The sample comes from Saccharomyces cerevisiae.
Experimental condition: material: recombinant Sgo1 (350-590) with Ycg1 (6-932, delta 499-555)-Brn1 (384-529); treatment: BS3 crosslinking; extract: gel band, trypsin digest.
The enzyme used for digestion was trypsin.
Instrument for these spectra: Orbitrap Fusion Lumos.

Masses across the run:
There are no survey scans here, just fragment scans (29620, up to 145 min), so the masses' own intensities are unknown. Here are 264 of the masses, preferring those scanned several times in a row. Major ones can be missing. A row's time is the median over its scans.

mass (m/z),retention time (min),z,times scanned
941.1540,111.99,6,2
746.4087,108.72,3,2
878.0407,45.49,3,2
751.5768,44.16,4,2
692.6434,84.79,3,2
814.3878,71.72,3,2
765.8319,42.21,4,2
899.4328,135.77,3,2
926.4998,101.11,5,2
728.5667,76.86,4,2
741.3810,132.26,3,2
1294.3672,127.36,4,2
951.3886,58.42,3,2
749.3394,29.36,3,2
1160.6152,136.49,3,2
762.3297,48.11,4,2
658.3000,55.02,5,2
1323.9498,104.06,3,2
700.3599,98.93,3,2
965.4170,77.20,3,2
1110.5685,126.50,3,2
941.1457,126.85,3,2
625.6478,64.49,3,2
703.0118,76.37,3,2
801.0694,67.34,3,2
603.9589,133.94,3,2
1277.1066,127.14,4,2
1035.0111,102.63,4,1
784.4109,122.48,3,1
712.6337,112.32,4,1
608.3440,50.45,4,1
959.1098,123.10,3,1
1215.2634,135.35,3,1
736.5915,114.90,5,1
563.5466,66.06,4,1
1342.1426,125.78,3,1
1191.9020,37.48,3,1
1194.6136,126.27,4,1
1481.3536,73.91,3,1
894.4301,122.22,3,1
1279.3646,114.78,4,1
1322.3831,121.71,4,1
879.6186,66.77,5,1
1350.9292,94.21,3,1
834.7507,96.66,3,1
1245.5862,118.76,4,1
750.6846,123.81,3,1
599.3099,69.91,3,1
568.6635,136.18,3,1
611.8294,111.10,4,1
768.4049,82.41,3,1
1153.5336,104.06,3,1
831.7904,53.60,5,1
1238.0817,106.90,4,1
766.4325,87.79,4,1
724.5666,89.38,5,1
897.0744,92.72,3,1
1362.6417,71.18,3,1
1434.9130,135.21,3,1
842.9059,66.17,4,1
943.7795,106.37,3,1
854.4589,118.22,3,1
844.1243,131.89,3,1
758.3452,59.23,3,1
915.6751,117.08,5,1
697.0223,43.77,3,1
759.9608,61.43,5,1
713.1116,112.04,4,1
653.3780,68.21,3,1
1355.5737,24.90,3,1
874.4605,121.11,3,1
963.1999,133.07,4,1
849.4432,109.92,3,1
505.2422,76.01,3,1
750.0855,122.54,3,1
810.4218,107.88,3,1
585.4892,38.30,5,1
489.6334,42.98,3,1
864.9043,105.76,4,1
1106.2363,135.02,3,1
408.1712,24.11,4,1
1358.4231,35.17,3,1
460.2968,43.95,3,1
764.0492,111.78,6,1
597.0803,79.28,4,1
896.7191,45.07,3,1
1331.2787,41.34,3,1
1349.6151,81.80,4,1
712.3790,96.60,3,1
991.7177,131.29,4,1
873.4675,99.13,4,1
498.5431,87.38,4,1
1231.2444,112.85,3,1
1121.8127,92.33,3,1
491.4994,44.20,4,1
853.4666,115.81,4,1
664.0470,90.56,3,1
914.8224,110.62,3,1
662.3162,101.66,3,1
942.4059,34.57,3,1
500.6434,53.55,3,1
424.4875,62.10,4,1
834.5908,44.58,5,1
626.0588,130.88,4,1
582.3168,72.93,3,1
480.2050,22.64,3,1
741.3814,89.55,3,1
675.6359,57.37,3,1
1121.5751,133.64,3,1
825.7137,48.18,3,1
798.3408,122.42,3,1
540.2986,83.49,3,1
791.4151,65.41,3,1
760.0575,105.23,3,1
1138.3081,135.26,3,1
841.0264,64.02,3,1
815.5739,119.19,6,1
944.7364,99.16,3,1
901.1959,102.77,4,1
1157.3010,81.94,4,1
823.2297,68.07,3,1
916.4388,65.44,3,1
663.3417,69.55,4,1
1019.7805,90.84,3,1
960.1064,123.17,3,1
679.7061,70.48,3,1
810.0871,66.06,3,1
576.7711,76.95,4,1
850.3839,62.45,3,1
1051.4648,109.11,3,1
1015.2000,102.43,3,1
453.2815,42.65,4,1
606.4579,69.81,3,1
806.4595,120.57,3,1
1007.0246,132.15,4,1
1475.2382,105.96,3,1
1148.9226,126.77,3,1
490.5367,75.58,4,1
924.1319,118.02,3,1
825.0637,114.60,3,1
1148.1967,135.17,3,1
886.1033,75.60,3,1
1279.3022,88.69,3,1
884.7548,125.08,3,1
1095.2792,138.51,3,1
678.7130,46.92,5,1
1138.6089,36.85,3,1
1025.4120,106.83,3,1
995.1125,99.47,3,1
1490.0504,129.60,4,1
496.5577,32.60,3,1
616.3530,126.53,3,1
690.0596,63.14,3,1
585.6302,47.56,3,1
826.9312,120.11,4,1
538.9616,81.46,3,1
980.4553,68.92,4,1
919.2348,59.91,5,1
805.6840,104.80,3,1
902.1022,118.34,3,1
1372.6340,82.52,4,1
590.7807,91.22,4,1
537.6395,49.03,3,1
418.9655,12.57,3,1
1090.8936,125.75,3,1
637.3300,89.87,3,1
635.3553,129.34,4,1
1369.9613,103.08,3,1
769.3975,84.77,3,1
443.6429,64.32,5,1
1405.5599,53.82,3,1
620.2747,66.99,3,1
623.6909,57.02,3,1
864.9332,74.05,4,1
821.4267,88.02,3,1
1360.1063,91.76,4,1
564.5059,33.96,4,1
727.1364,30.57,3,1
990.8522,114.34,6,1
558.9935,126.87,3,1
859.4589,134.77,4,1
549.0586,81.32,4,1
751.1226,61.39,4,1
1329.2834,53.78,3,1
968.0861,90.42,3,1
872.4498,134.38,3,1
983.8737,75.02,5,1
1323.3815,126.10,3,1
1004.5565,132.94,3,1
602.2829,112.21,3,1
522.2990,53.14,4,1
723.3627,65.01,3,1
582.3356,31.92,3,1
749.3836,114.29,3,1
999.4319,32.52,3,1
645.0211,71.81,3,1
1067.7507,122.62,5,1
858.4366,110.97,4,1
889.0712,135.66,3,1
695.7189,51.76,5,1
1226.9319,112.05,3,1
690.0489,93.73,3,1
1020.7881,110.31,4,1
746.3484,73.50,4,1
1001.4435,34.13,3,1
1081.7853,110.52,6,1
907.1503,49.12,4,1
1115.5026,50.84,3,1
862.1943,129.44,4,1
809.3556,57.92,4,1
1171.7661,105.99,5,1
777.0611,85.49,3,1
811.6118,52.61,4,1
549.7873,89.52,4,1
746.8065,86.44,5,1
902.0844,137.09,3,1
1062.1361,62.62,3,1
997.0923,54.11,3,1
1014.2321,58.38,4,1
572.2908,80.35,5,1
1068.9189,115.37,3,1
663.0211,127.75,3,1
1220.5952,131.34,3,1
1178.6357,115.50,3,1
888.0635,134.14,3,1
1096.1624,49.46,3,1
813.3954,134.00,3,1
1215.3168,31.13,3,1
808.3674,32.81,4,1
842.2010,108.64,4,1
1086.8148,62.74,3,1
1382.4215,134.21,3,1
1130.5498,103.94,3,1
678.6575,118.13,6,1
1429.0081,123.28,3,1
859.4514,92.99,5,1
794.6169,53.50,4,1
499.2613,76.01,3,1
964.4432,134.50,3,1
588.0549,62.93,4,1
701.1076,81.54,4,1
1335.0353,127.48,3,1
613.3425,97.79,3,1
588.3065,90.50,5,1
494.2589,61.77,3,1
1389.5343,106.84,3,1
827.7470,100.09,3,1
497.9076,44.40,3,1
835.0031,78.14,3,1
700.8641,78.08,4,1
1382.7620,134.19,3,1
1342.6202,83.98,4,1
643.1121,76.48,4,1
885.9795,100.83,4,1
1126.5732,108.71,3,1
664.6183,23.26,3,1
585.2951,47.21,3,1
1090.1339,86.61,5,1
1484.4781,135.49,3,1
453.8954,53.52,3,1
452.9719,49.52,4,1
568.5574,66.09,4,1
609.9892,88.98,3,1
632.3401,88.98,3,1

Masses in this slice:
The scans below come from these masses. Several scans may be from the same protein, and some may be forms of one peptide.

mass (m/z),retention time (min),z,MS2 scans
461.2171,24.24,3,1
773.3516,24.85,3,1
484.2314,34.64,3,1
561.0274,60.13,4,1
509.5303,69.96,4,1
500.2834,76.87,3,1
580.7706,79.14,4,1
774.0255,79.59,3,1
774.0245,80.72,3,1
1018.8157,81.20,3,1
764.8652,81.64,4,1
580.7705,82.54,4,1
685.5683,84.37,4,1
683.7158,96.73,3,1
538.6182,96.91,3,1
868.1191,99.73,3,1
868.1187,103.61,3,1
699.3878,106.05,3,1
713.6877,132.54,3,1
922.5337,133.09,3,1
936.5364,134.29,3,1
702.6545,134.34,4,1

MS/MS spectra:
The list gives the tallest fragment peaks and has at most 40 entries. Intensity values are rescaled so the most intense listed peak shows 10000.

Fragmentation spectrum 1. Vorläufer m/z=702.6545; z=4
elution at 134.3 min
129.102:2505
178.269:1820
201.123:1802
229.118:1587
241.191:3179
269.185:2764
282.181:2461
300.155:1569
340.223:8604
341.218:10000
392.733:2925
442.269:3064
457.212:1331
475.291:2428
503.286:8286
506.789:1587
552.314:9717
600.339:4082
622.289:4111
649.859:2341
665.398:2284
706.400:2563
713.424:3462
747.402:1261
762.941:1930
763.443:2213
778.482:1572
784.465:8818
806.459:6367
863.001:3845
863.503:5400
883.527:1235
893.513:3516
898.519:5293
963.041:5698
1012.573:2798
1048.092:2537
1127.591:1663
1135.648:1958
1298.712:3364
Assigned peaks: 341.218 y3, 552.314 y5, 665.398 y6, 778.482 y7, 893.513 y8, 1135.648 y10, 1298.712 y11, 649.859 y11++, 706.400 y12++, 762.941 y13++, 806.459 y14++, 863.001 y15++, 898.519 y16++, 963.041 y17++, 1048.092 y19++, 269.185 b2, 340.223 b3, 503.286 b4, 600.339 b5, 713.424 b6, 784.465 b7, 883.527 b8, 1012.573 b9, 129.102 y1-H2O, 241.191 a2, 475.291 a4, 201.123 internal LS, 229.118 internal VE, 282.181 internal PIA, 300.155 internal AVE, 763.443 y13++ M+1, 863.503 y15++ M+1
Best match: [Acetyl]-LIAYPIAVEALSLIYNKDLLPNPPK
Reliability: 80%
Also possible: anything else, 20%

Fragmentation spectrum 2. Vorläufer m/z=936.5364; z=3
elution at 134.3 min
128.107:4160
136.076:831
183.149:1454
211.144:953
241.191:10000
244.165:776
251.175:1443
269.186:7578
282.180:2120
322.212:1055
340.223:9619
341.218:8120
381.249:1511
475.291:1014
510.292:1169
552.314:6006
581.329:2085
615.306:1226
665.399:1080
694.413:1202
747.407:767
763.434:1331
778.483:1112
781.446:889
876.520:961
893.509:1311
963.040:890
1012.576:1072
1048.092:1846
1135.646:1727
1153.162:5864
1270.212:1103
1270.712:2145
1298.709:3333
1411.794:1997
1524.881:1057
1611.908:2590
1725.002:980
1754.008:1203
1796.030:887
Assigned peaks: 244.165 y2, 341.218 y3, 552.314 y5, 665.399 y6, 778.483 y7, 893.509 y8, 1135.646 y10, 1298.709 y11, 1411.794 y12, 1524.881 y13, 1611.908 y14, 1725.002 y15, 1796.030 y16, 963.040 y17++, 1048.092 y19++, 1153.162 y21++, 1270.212 y23++, 269.186 b2, 340.223 b3, 1012.576 b9, 251.175 b2-H2O, 322.212 b3-H2O, 128.107 a1, 241.191 a2, 183.149 internal PI-CO, 211.144 internal PI, 282.180 internal PIA, 381.249 internal PIAV, 510.292 internal PIAVE, 581.329 internal PIAVEA, 136.076 immonium Y, 1270.712 y23++ M+1
Best match: [Acetyl]-LIAYPIAVEALSLIYNKDLLPNPPK
Reliability: 75%
Also possible: anything else, 25%

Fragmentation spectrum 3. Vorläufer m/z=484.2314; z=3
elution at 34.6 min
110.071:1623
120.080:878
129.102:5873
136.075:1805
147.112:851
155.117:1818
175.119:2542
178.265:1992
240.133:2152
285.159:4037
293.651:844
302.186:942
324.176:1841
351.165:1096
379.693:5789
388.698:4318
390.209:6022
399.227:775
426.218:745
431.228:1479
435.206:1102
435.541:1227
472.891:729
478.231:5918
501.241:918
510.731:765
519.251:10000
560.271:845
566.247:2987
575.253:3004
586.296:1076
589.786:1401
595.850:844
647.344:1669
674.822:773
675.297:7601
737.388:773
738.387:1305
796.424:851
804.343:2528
Assigned peaks: 175.119 y1, 390.209 y3, 519.251 y4, 647.344 y5, 324.176 y5++, 388.698 y6++, 510.731 y8++, 575.253 y9++, 302.186 b2, 431.228 b3, 560.271 b4, 675.297 b5, 804.343 b6, 501.241 y4-H2O, 379.693 y6-H2O++, 285.159 b2-NH3, 566.247 b9-NH3++, 478.231 precursor-H2O+++, 120.080 immonium F
Best match: [Delta:H(2)C(2)]-FKEEDEKESQR
Reliability: 90%

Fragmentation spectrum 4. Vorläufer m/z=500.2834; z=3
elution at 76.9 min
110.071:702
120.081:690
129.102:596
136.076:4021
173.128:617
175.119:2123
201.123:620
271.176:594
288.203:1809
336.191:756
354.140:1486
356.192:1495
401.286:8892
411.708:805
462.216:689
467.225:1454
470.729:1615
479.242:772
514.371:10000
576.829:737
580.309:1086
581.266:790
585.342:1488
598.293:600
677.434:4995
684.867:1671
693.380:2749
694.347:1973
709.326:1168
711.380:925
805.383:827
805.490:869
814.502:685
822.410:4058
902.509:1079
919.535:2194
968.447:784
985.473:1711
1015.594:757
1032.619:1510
Assigned peaks: 175.119 y1, 288.203 y2, 401.286 y3, 514.371 y4, 677.434 y5, 805.490 y6, 919.535 y7, 1032.619 y8, 585.342 y9++, 693.380 y11++, 201.123 b2, 467.225 b4, 580.309 b5, 694.347 b6, 822.410 b7, 411.708 b7++, 985.473 b8, 271.176 y2-NH3, 902.509 y7-NH3, 1015.594 y8-NH3, 576.829 y9-NH3++, 684.867 y11-NH3++, 805.383 b7-NH3, 968.447 b8-NH3, 173.128 a2, 354.140 internal SEH, 356.192 internal LNQ, 110.071 immonium H, 136.076 immonium Y
Best match: LSEHLNQYILLR
Reliability: 75%
Also possible: anything else, 25%

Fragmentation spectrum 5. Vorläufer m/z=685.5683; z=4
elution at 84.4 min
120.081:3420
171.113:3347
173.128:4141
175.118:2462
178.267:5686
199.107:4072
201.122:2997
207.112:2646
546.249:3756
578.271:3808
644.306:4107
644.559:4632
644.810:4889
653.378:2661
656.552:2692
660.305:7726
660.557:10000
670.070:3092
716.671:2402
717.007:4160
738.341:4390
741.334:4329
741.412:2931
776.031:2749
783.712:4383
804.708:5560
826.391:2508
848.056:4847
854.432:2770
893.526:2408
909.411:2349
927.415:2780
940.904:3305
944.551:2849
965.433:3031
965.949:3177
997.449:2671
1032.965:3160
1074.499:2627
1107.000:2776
Assigned peaks: 175.118 y1, 578.271 y5, 741.334 y6, 927.415 y7, 546.249 y12+++, 940.904 y14++, 997.449 y15++, 1032.965 y16++, 804.708 y19+++, 660.305 y21++++, 199.107 b2, 171.113 a2, 120.081 immonium F, 660.557 y21++++ M+1
Best match: TPESLFALEDM[Oxidation]RDKYWYNM[Oxidation]AAR
Reliability: 90%

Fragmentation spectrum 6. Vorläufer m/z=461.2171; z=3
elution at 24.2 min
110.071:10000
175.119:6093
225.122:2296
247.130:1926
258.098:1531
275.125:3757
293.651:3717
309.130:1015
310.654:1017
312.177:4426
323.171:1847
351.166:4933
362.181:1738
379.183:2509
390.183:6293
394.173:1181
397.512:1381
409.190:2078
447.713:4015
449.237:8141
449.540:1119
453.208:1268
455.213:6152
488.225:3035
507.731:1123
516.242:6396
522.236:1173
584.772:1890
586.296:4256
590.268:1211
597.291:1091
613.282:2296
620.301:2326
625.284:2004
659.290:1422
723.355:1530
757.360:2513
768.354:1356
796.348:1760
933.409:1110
Assigned peaks: 175.119 y1, 312.177 y2, 449.237 y3, 225.122 y3++, 586.296 y4, 293.651 y4++, 723.355 y5, 362.181 y5++, 933.409 b7, 455.213 precursor-H2O+++, 247.130 internal HH-CO, 275.125 internal HH, 110.071 immonium H
Best match: QQQHHHHHHR
Reliability: 90%

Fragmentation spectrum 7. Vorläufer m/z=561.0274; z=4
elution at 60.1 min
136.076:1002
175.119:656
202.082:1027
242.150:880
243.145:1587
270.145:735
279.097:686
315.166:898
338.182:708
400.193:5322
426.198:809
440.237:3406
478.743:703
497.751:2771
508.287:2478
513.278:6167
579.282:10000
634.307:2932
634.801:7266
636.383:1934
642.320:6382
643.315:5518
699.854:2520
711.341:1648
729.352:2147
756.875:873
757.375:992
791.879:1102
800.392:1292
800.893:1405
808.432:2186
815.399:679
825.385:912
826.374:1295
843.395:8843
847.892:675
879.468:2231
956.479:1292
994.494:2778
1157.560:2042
Assigned peaks: 175.119 y1, 508.287 y4, 643.315 y11++, 756.875 y13++, 315.166 b3, 956.479 b9, 478.743 b9++, 634.307 y11-H2O++, 634.801 y11-NH3++, 800.893 b15-H2O++, 136.076 immonium Y, 757.375 y13++ M+1
Best match: NLSVEDAARLAHEDPDYGLR
Reliability: 90%

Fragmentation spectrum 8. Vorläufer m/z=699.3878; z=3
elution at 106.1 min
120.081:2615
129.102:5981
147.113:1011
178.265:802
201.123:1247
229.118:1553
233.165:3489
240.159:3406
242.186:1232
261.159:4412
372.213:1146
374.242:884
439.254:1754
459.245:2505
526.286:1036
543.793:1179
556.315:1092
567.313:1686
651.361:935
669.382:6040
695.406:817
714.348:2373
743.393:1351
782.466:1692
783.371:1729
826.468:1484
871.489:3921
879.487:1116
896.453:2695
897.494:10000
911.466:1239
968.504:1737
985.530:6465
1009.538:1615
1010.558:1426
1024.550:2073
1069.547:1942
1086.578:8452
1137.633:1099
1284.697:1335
Assigned peaks: 871.489 y8, 985.530 y9, 1284.697 y12, 229.118 b2, 556.315 b10++, 968.504 y9-NH3, 201.123 a2
Best match: LDLAKRN[Deamidated]LDANPSSQIIAR
Reliability: 40%
Also possible: anything else, 60%

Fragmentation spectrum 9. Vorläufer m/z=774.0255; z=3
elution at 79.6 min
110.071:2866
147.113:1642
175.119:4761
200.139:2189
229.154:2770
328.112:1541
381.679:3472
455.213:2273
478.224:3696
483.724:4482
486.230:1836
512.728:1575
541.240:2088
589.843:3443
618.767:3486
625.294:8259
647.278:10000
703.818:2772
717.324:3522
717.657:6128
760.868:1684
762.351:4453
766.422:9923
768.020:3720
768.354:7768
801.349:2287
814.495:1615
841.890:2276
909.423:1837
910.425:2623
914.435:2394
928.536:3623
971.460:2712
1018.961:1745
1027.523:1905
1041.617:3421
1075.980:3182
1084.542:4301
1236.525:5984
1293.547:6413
Assigned peaks: 971.460 y8, 762.351 b7, 381.679 b7++, 909.423 b8, 455.213 b8++, 512.728 b9++, 768.354 b13++, 768.020 precursor-H2O+++
Best match: SSSWRSAFDVPEWVDPNVQN
Reliability: 60%
Also possible: anything else, 40%

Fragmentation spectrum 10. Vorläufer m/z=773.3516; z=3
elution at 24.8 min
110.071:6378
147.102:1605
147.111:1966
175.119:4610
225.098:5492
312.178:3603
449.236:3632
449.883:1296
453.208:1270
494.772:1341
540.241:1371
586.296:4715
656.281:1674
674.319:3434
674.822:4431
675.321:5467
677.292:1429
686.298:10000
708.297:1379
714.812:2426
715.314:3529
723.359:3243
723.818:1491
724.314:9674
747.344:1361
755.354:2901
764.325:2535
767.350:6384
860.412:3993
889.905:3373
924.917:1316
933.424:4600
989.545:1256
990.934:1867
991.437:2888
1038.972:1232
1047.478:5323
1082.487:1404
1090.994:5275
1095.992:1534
Relative to scan 6, the neutral mass is about 936.40 Da heavier. Shared peaks include scan 6's y1, y2, y3, y4 and y5.
Assigned peaks: 175.119 y1, 312.178 y2, 449.236 y3, 586.296 y4, 723.359 y5, 860.412 y6, 755.354 y11++, 889.905 y14++, 933.424 y15++, 990.934 y16++, 1047.478 y17++, 1090.994 y18++, 225.098 b2, 453.208 b4, 540.241 b5, 924.917 y15-NH3++, 1038.972 y17-NH3++, 1082.487 y18-NH3++, 767.350 precursor-H2O+++, 110.071 immonium H, 991.437 y16++ M+1
Best match: HSLDSPGDQQQQHHHHHHR
Reliability: 99%

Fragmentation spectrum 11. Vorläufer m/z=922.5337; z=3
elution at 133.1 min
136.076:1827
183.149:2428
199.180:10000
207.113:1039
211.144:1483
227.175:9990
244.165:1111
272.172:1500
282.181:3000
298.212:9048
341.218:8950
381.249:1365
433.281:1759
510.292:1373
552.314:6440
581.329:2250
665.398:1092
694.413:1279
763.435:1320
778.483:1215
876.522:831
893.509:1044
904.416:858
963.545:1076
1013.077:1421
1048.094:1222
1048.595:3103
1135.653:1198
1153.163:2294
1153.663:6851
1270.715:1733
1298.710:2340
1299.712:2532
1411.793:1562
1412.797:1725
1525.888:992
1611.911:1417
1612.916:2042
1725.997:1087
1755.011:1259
Assigned peaks: 244.165 y2, 341.218 y3, 552.314 y5, 665.398 y6, 778.483 y7, 893.509 y8, 1135.653 y10, 1298.710 y11, 1411.793 y12, 1611.911 y14, 1048.094 y19++, 1153.163 y21++, 227.175 b2, 298.212 b3, 199.180 a2, 183.149 internal PI-CO, 211.144 internal PI, 282.181 internal PIA, 381.249 internal PIAV, 510.292 internal PIAVE, 581.329 internal PIAVEA, 136.076 immonium Y, 1299.712 y11 M+1, 1412.797 y12 M+1, 1612.916 y14 M+1
Best match: LIAYPIAVEALSLIYNKDLLPNPPK
Reliability: 99%

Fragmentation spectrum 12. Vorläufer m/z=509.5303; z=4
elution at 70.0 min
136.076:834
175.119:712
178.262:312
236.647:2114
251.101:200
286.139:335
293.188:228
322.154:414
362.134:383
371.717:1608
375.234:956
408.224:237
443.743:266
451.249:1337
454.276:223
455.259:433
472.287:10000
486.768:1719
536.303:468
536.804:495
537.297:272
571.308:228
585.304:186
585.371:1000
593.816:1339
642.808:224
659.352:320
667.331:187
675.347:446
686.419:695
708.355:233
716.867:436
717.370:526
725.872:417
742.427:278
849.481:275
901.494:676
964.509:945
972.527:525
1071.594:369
Assigned peaks: 175.119 y1, 375.234 y3, 472.287 y4, 236.647 y4++, 585.371 y5, 293.188 y5++, 686.419 y6, 536.804 y9++, 675.347 b12++, 725.872 b13++, 454.276 y4-H2O, 455.259 y4-NH3, 716.867 b13-H2O++, 286.139 internal VE[Carbamidomethyl], 136.076 immonium Y, 717.370 b13-H2O++ M+1
Best match: LMGGKAYNKVE[Carbamidomethyl]TTIPSIR
Reliability: 25%
Also possible: LMGGKAYNK[Carbamidomethyl]VETTPISIR, 5%; LMGGK[Carbamidomethyl]AYNKVETTPISIR, 5%; anything else, 65%

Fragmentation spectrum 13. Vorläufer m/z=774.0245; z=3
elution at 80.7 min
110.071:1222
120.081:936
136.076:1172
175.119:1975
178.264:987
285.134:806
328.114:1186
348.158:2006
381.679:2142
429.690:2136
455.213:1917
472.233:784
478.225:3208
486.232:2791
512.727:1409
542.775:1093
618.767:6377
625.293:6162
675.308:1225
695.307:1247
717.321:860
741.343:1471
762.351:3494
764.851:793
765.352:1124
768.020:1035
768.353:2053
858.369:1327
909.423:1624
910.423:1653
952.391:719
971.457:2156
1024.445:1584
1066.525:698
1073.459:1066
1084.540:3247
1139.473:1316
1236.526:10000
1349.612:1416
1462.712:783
Assigned peaks: 971.457 y8, 762.351 b7, 381.679 b7++, 909.423 b8, 455.213 b8++, 1024.445 b9, 512.727 b9++, 1349.612 b12, 675.308 b12++, 768.353 b13++, 768.020 precursor-H2O+++, 120.081 immonium F, 910.423 b8 M+1
Best match: SSSWRSAFDVPEWVDPNVQN
Reliability: 80%
Also possible: anything else, 20%

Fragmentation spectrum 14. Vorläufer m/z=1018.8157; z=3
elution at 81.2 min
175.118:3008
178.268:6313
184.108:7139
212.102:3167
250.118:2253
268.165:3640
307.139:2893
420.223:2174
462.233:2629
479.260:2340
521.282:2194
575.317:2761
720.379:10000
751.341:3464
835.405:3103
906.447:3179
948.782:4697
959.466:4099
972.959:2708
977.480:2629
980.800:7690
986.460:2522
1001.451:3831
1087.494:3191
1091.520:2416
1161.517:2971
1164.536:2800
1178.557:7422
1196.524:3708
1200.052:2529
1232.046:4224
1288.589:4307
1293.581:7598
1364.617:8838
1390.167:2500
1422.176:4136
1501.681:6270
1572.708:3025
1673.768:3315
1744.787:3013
Assigned peaks: 175.118 y1, 521.282 y4, 720.379 y6, 835.405 y7, 906.447 y8, 977.480 y9, 1091.520 y10, 1178.557 y11, 1293.581 y12, 1364.617 y13, 1501.681 y14, 751.341 y14++, 1572.708 y15, 1673.768 y16, 1744.787 y17, 972.959 y19++, 1087.494 y21++, 1196.524 y23++, 1288.589 y25++, 1422.176 y28++, 980.800 y29+++, 212.102 b2, 479.260 b5, 1232.046 b25++, 959.466 y9-H2O, 1161.517 y11-NH3, 1164.536 y23-CH4SO++, 1390.167 y28-CH4SO++, 462.233 b5-NH3, 575.317 b6-NH3, 184.108 a2, 268.165 internal PGI
Best match: NPPGILAAM[Oxidation]NDSIATAHADSNAADQAFAQR
Reliability: 99%

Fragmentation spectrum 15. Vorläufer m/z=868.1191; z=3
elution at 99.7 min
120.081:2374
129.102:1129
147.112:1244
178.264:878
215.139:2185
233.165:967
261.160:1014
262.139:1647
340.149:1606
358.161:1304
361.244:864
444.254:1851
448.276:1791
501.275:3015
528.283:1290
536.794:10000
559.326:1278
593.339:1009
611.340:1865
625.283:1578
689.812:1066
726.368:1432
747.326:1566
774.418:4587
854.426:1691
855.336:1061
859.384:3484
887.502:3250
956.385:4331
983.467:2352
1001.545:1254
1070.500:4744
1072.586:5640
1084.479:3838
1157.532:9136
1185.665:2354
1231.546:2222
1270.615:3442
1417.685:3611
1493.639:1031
Assigned peaks: 1072.586 y9, 536.794 y9++, 1185.665 y10, 593.339 y10++, 1270.615 b11, 1417.685 b12, 528.283 y9-NH3++, 120.081 immonium F
Best match: IIRQEPSDSPM[Oxidation]FIINRNTGEIR
Reliability: 60%
Also possible: anything else, 40%

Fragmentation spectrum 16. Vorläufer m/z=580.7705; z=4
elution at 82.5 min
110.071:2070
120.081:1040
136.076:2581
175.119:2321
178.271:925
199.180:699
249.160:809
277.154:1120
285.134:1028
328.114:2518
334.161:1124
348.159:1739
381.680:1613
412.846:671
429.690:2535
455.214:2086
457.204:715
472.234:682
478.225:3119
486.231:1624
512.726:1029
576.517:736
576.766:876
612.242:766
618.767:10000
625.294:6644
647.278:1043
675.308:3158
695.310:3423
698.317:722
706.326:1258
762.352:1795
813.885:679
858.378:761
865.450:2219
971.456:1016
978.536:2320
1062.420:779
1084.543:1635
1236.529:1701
Assigned peaks: 971.456 y8, 762.352 b7, 381.680 b7++, 455.214 b8++, 512.726 b9++, 675.308 b12++, 457.204 y4-NH3, 576.517 precursor-NH3++++, 120.081 immonium F, 576.766 precursor-NH3++++ M+1
Best match: SSSWRSAFDVPEWVDPNVQN
Reliability: 60%
Also possible: anything else, 40%

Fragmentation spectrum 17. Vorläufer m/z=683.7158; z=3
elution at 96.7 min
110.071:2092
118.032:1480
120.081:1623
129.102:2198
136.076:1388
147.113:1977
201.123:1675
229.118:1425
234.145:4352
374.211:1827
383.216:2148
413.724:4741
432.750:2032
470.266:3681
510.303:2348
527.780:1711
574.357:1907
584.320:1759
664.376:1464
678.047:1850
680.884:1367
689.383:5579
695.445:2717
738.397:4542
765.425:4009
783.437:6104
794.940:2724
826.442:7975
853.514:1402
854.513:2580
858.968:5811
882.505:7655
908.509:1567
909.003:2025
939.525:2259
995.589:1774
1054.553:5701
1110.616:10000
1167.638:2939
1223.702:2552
Assigned peaks: none
Best match: no reliable match

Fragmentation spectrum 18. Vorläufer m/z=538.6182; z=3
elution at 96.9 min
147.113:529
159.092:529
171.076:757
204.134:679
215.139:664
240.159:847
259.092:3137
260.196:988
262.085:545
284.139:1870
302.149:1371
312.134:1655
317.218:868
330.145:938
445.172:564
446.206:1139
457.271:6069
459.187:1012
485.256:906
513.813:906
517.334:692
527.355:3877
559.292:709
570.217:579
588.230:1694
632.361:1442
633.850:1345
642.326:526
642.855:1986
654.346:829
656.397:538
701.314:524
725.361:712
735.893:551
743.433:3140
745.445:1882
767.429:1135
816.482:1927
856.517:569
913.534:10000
Assigned peaks: 147.113 y1, 260.196 y2, 517.334 y4, 632.361 y5, 745.445 y6, 816.482 y7, 913.534 y8, 457.271 y8++, 513.813 y9++, 642.855 y11++, 735.893 y12++, 330.145 b2, 459.187 b3, 588.230 b4, 701.314 b5, 633.850 y11-H2O++, 312.134 b2-H2O, 570.217 b4-H2O, 725.361 b12-H2O++, 302.149 a2, 259.092 internal EE, 445.172 internal WEE, 654.346 internal PALDKE, 159.092 immonium W
Best match: [Acetyl]-TWEEIPALDKELK
Reliability: 90%

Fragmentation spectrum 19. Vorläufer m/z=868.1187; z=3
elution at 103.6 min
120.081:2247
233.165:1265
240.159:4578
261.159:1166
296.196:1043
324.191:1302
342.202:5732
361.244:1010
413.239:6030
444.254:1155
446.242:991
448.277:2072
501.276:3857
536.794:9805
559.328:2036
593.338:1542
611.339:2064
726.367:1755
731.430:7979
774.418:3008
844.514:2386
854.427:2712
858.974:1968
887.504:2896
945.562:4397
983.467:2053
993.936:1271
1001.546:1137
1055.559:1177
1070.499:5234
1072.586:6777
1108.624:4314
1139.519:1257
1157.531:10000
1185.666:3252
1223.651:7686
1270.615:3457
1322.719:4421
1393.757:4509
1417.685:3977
Assigned peaks: 1072.586 y9, 536.794 y9++, 1185.666 y10, 593.338 y10++, 1270.615 b11, 1417.685 b12, 1055.559 y9-NH3, 120.081 immonium F
Best match: IIRQEPSDSPM[Oxidation]FIINRNTGEIR
Reliability: 60%
Also possible: anything else, 40%

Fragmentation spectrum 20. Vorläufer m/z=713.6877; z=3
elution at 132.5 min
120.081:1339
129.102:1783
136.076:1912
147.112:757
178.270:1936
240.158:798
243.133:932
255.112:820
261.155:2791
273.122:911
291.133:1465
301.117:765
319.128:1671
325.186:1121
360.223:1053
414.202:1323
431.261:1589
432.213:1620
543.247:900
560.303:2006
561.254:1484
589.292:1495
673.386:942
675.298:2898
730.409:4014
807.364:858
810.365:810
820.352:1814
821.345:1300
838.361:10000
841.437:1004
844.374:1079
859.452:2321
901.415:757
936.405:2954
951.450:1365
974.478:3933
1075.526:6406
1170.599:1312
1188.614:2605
Assigned peaks: 147.112 y1, 261.155 y2, 360.223 y3, 431.261 y4, 560.303 y5, 673.386 y6, 730.409 y7, 859.452 y8, 974.478 y9, 1075.526 y10, 1188.614 y11, 319.128 b2, 432.213 b3, 561.254 b4, 675.298 b5, 838.361 b6, 951.450 b7, 129.102 y1-H2O, 841.437 y8-H2O, 1170.599 y11-H2O, 301.117 b2-H2O, 414.202 b3-H2O, 543.247 b4-H2O, 820.352 b6-H2O, 291.133 a2, 810.365 a6, 243.133 internal LE, 120.081 immonium F, 136.076 immonium Y
Best match: [Acetyl]-EFLENYLLTDEGLEAVNK
Reliability: 80%
Also possible: anything else, 20%

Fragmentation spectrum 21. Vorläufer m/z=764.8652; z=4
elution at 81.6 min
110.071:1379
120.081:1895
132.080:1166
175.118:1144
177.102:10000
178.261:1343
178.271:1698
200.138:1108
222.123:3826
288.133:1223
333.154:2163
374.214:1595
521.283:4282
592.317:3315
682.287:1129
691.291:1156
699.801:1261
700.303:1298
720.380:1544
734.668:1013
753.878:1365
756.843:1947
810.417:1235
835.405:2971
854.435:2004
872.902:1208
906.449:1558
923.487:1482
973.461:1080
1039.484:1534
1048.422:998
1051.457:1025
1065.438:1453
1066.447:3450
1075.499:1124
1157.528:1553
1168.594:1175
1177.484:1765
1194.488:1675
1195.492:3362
Assigned peaks: 175.118 y1, 374.214 y3, 521.283 y4, 592.317 y5, 720.380 y6, 835.405 y7, 906.449 y8, 872.902 y17++, 1039.484 b21++, 973.461 b20-H2O++, 110.071 immonium H, 120.081 immonium F
Best match: NPPGILAAM[Oxidation]NDSIATAHADSNAADQAFAQR with an M+2 precursor
Reliability: 85%
Also possible: anything else, 15%

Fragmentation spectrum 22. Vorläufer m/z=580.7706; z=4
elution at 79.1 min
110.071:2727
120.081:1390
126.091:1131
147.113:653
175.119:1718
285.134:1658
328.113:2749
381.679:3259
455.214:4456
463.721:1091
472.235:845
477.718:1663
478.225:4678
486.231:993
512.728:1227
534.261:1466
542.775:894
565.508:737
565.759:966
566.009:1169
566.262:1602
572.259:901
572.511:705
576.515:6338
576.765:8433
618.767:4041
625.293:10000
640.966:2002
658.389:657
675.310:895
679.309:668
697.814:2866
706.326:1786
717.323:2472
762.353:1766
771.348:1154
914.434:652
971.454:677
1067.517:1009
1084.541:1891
Assigned peaks: 971.454 y8, 762.353 b7, 381.679 b7++, 455.214 b8++, 512.728 b9++, 675.310 b12++, 576.515 precursor-NH3++++, 120.081 immonium F, 576.765 precursor-NH3++++ M+1
Best match: SSSWRSAFDVPEWVDPNVQN
Reliability: 45%
Also possible: anything else, 55%

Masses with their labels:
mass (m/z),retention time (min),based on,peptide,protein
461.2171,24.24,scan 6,QQQHHHHHHR,JIP4
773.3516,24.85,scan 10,HSLDSPGDQQQQHHHHHHR,JIP4
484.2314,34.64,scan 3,[Delta:H(2)C(2)]-FKEEDEKESQR,SSA1 (or a close relative)
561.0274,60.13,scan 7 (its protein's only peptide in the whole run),NLSVEDAARLAHEDPDYGLR,"CAT of Bos taurus, a contaminant (rests on one peptide)"
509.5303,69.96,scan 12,LMGGKAYNKVE[Carbamidomethyl]TTIPSIR (only a guess),-
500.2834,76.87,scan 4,LSEHLNQYILLR (uncertain),-
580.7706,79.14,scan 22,SSSWRSAFDVPEWVDPNVQN (only a guess),"URA2, if the peptide is right"
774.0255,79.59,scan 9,SSSWRSAFDVPEWVDPNVQN (uncertain),"URA2, if the peptide is right"
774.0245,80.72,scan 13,SSSWRSAFDVPEWVDPNVQN (uncertain),"URA2, if the peptide is right"
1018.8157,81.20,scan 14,NPPGILAAM[Oxidation]NDSIATAHADSNAADQAFAQR,MYO3
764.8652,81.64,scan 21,NPPGILAAM[Oxidation]NDSIATAHADSNAADQAFAQR with an M+2 precursor,MYO3
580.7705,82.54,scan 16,SSSWRSAFDVPEWVDPNVQN (uncertain),"URA2, if the peptide is right"
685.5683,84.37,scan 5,TPESLFALEDM[Oxidation]RDKYWYNM[Oxidation]AAR,MYO3
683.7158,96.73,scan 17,unlabelled,-
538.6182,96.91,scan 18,[Acetyl]-TWEEIPALDKELK,malE
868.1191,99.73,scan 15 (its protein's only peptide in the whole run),IIRQEPSDSPM[Oxidation]FIINRNTGEIR (uncertain),"DSG1 of Homo sapiens, a contaminant, if the peptide is right (rests on one peptide)"
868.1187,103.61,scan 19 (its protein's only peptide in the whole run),IIRQEPSDSPM[Oxidation]FIINRNTGEIR (uncertain),"DSG1 of Homo sapiens, a contaminant, if the peptide is right (rests on one peptide)"
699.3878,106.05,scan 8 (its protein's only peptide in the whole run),LDLAKRN[Deamidated]LDANPSSQIIAR (only a guess),"SMC2, if the peptide is right (rests on one peptide)"
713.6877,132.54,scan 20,[Acetyl]-EFLENYLLTDEGLEAVNK (uncertain),"malE, if the peptide is right"
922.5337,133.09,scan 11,LIAYPIAVEALSLIYNKDLLPNPPK,malE
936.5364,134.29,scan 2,[Acetyl]-LIAYPIAVEALSLIYNKDLLPNPPK (uncertain),"malE, if the peptide is right"
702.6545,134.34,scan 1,[Acetyl]-LIAYPIAVEALSLIYNKDLLPNPPK (uncertain),"malE, if the peptide is right"

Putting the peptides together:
- Scans 5, 14 and 21: 2 peptides of Myosin-3 (MYO3, P36006). These scans cover residues 475-504 and 703-724 of its 1272 residues.
- Scans 6 and 10: 2 peptides of Uncharacterized protein JIP4 (JIP4, Q03361). These scans cover residues 751-769 of its 876 residues.
- Scans 11 and 18: 2 peptides of Maltose/maltodextrin-binding periplasmic protein (malE, P0AEX9, Escherichia coli). These scans cover residues 129-166 of its 396 residues. Scans 1, 2 and 20 may belong here too.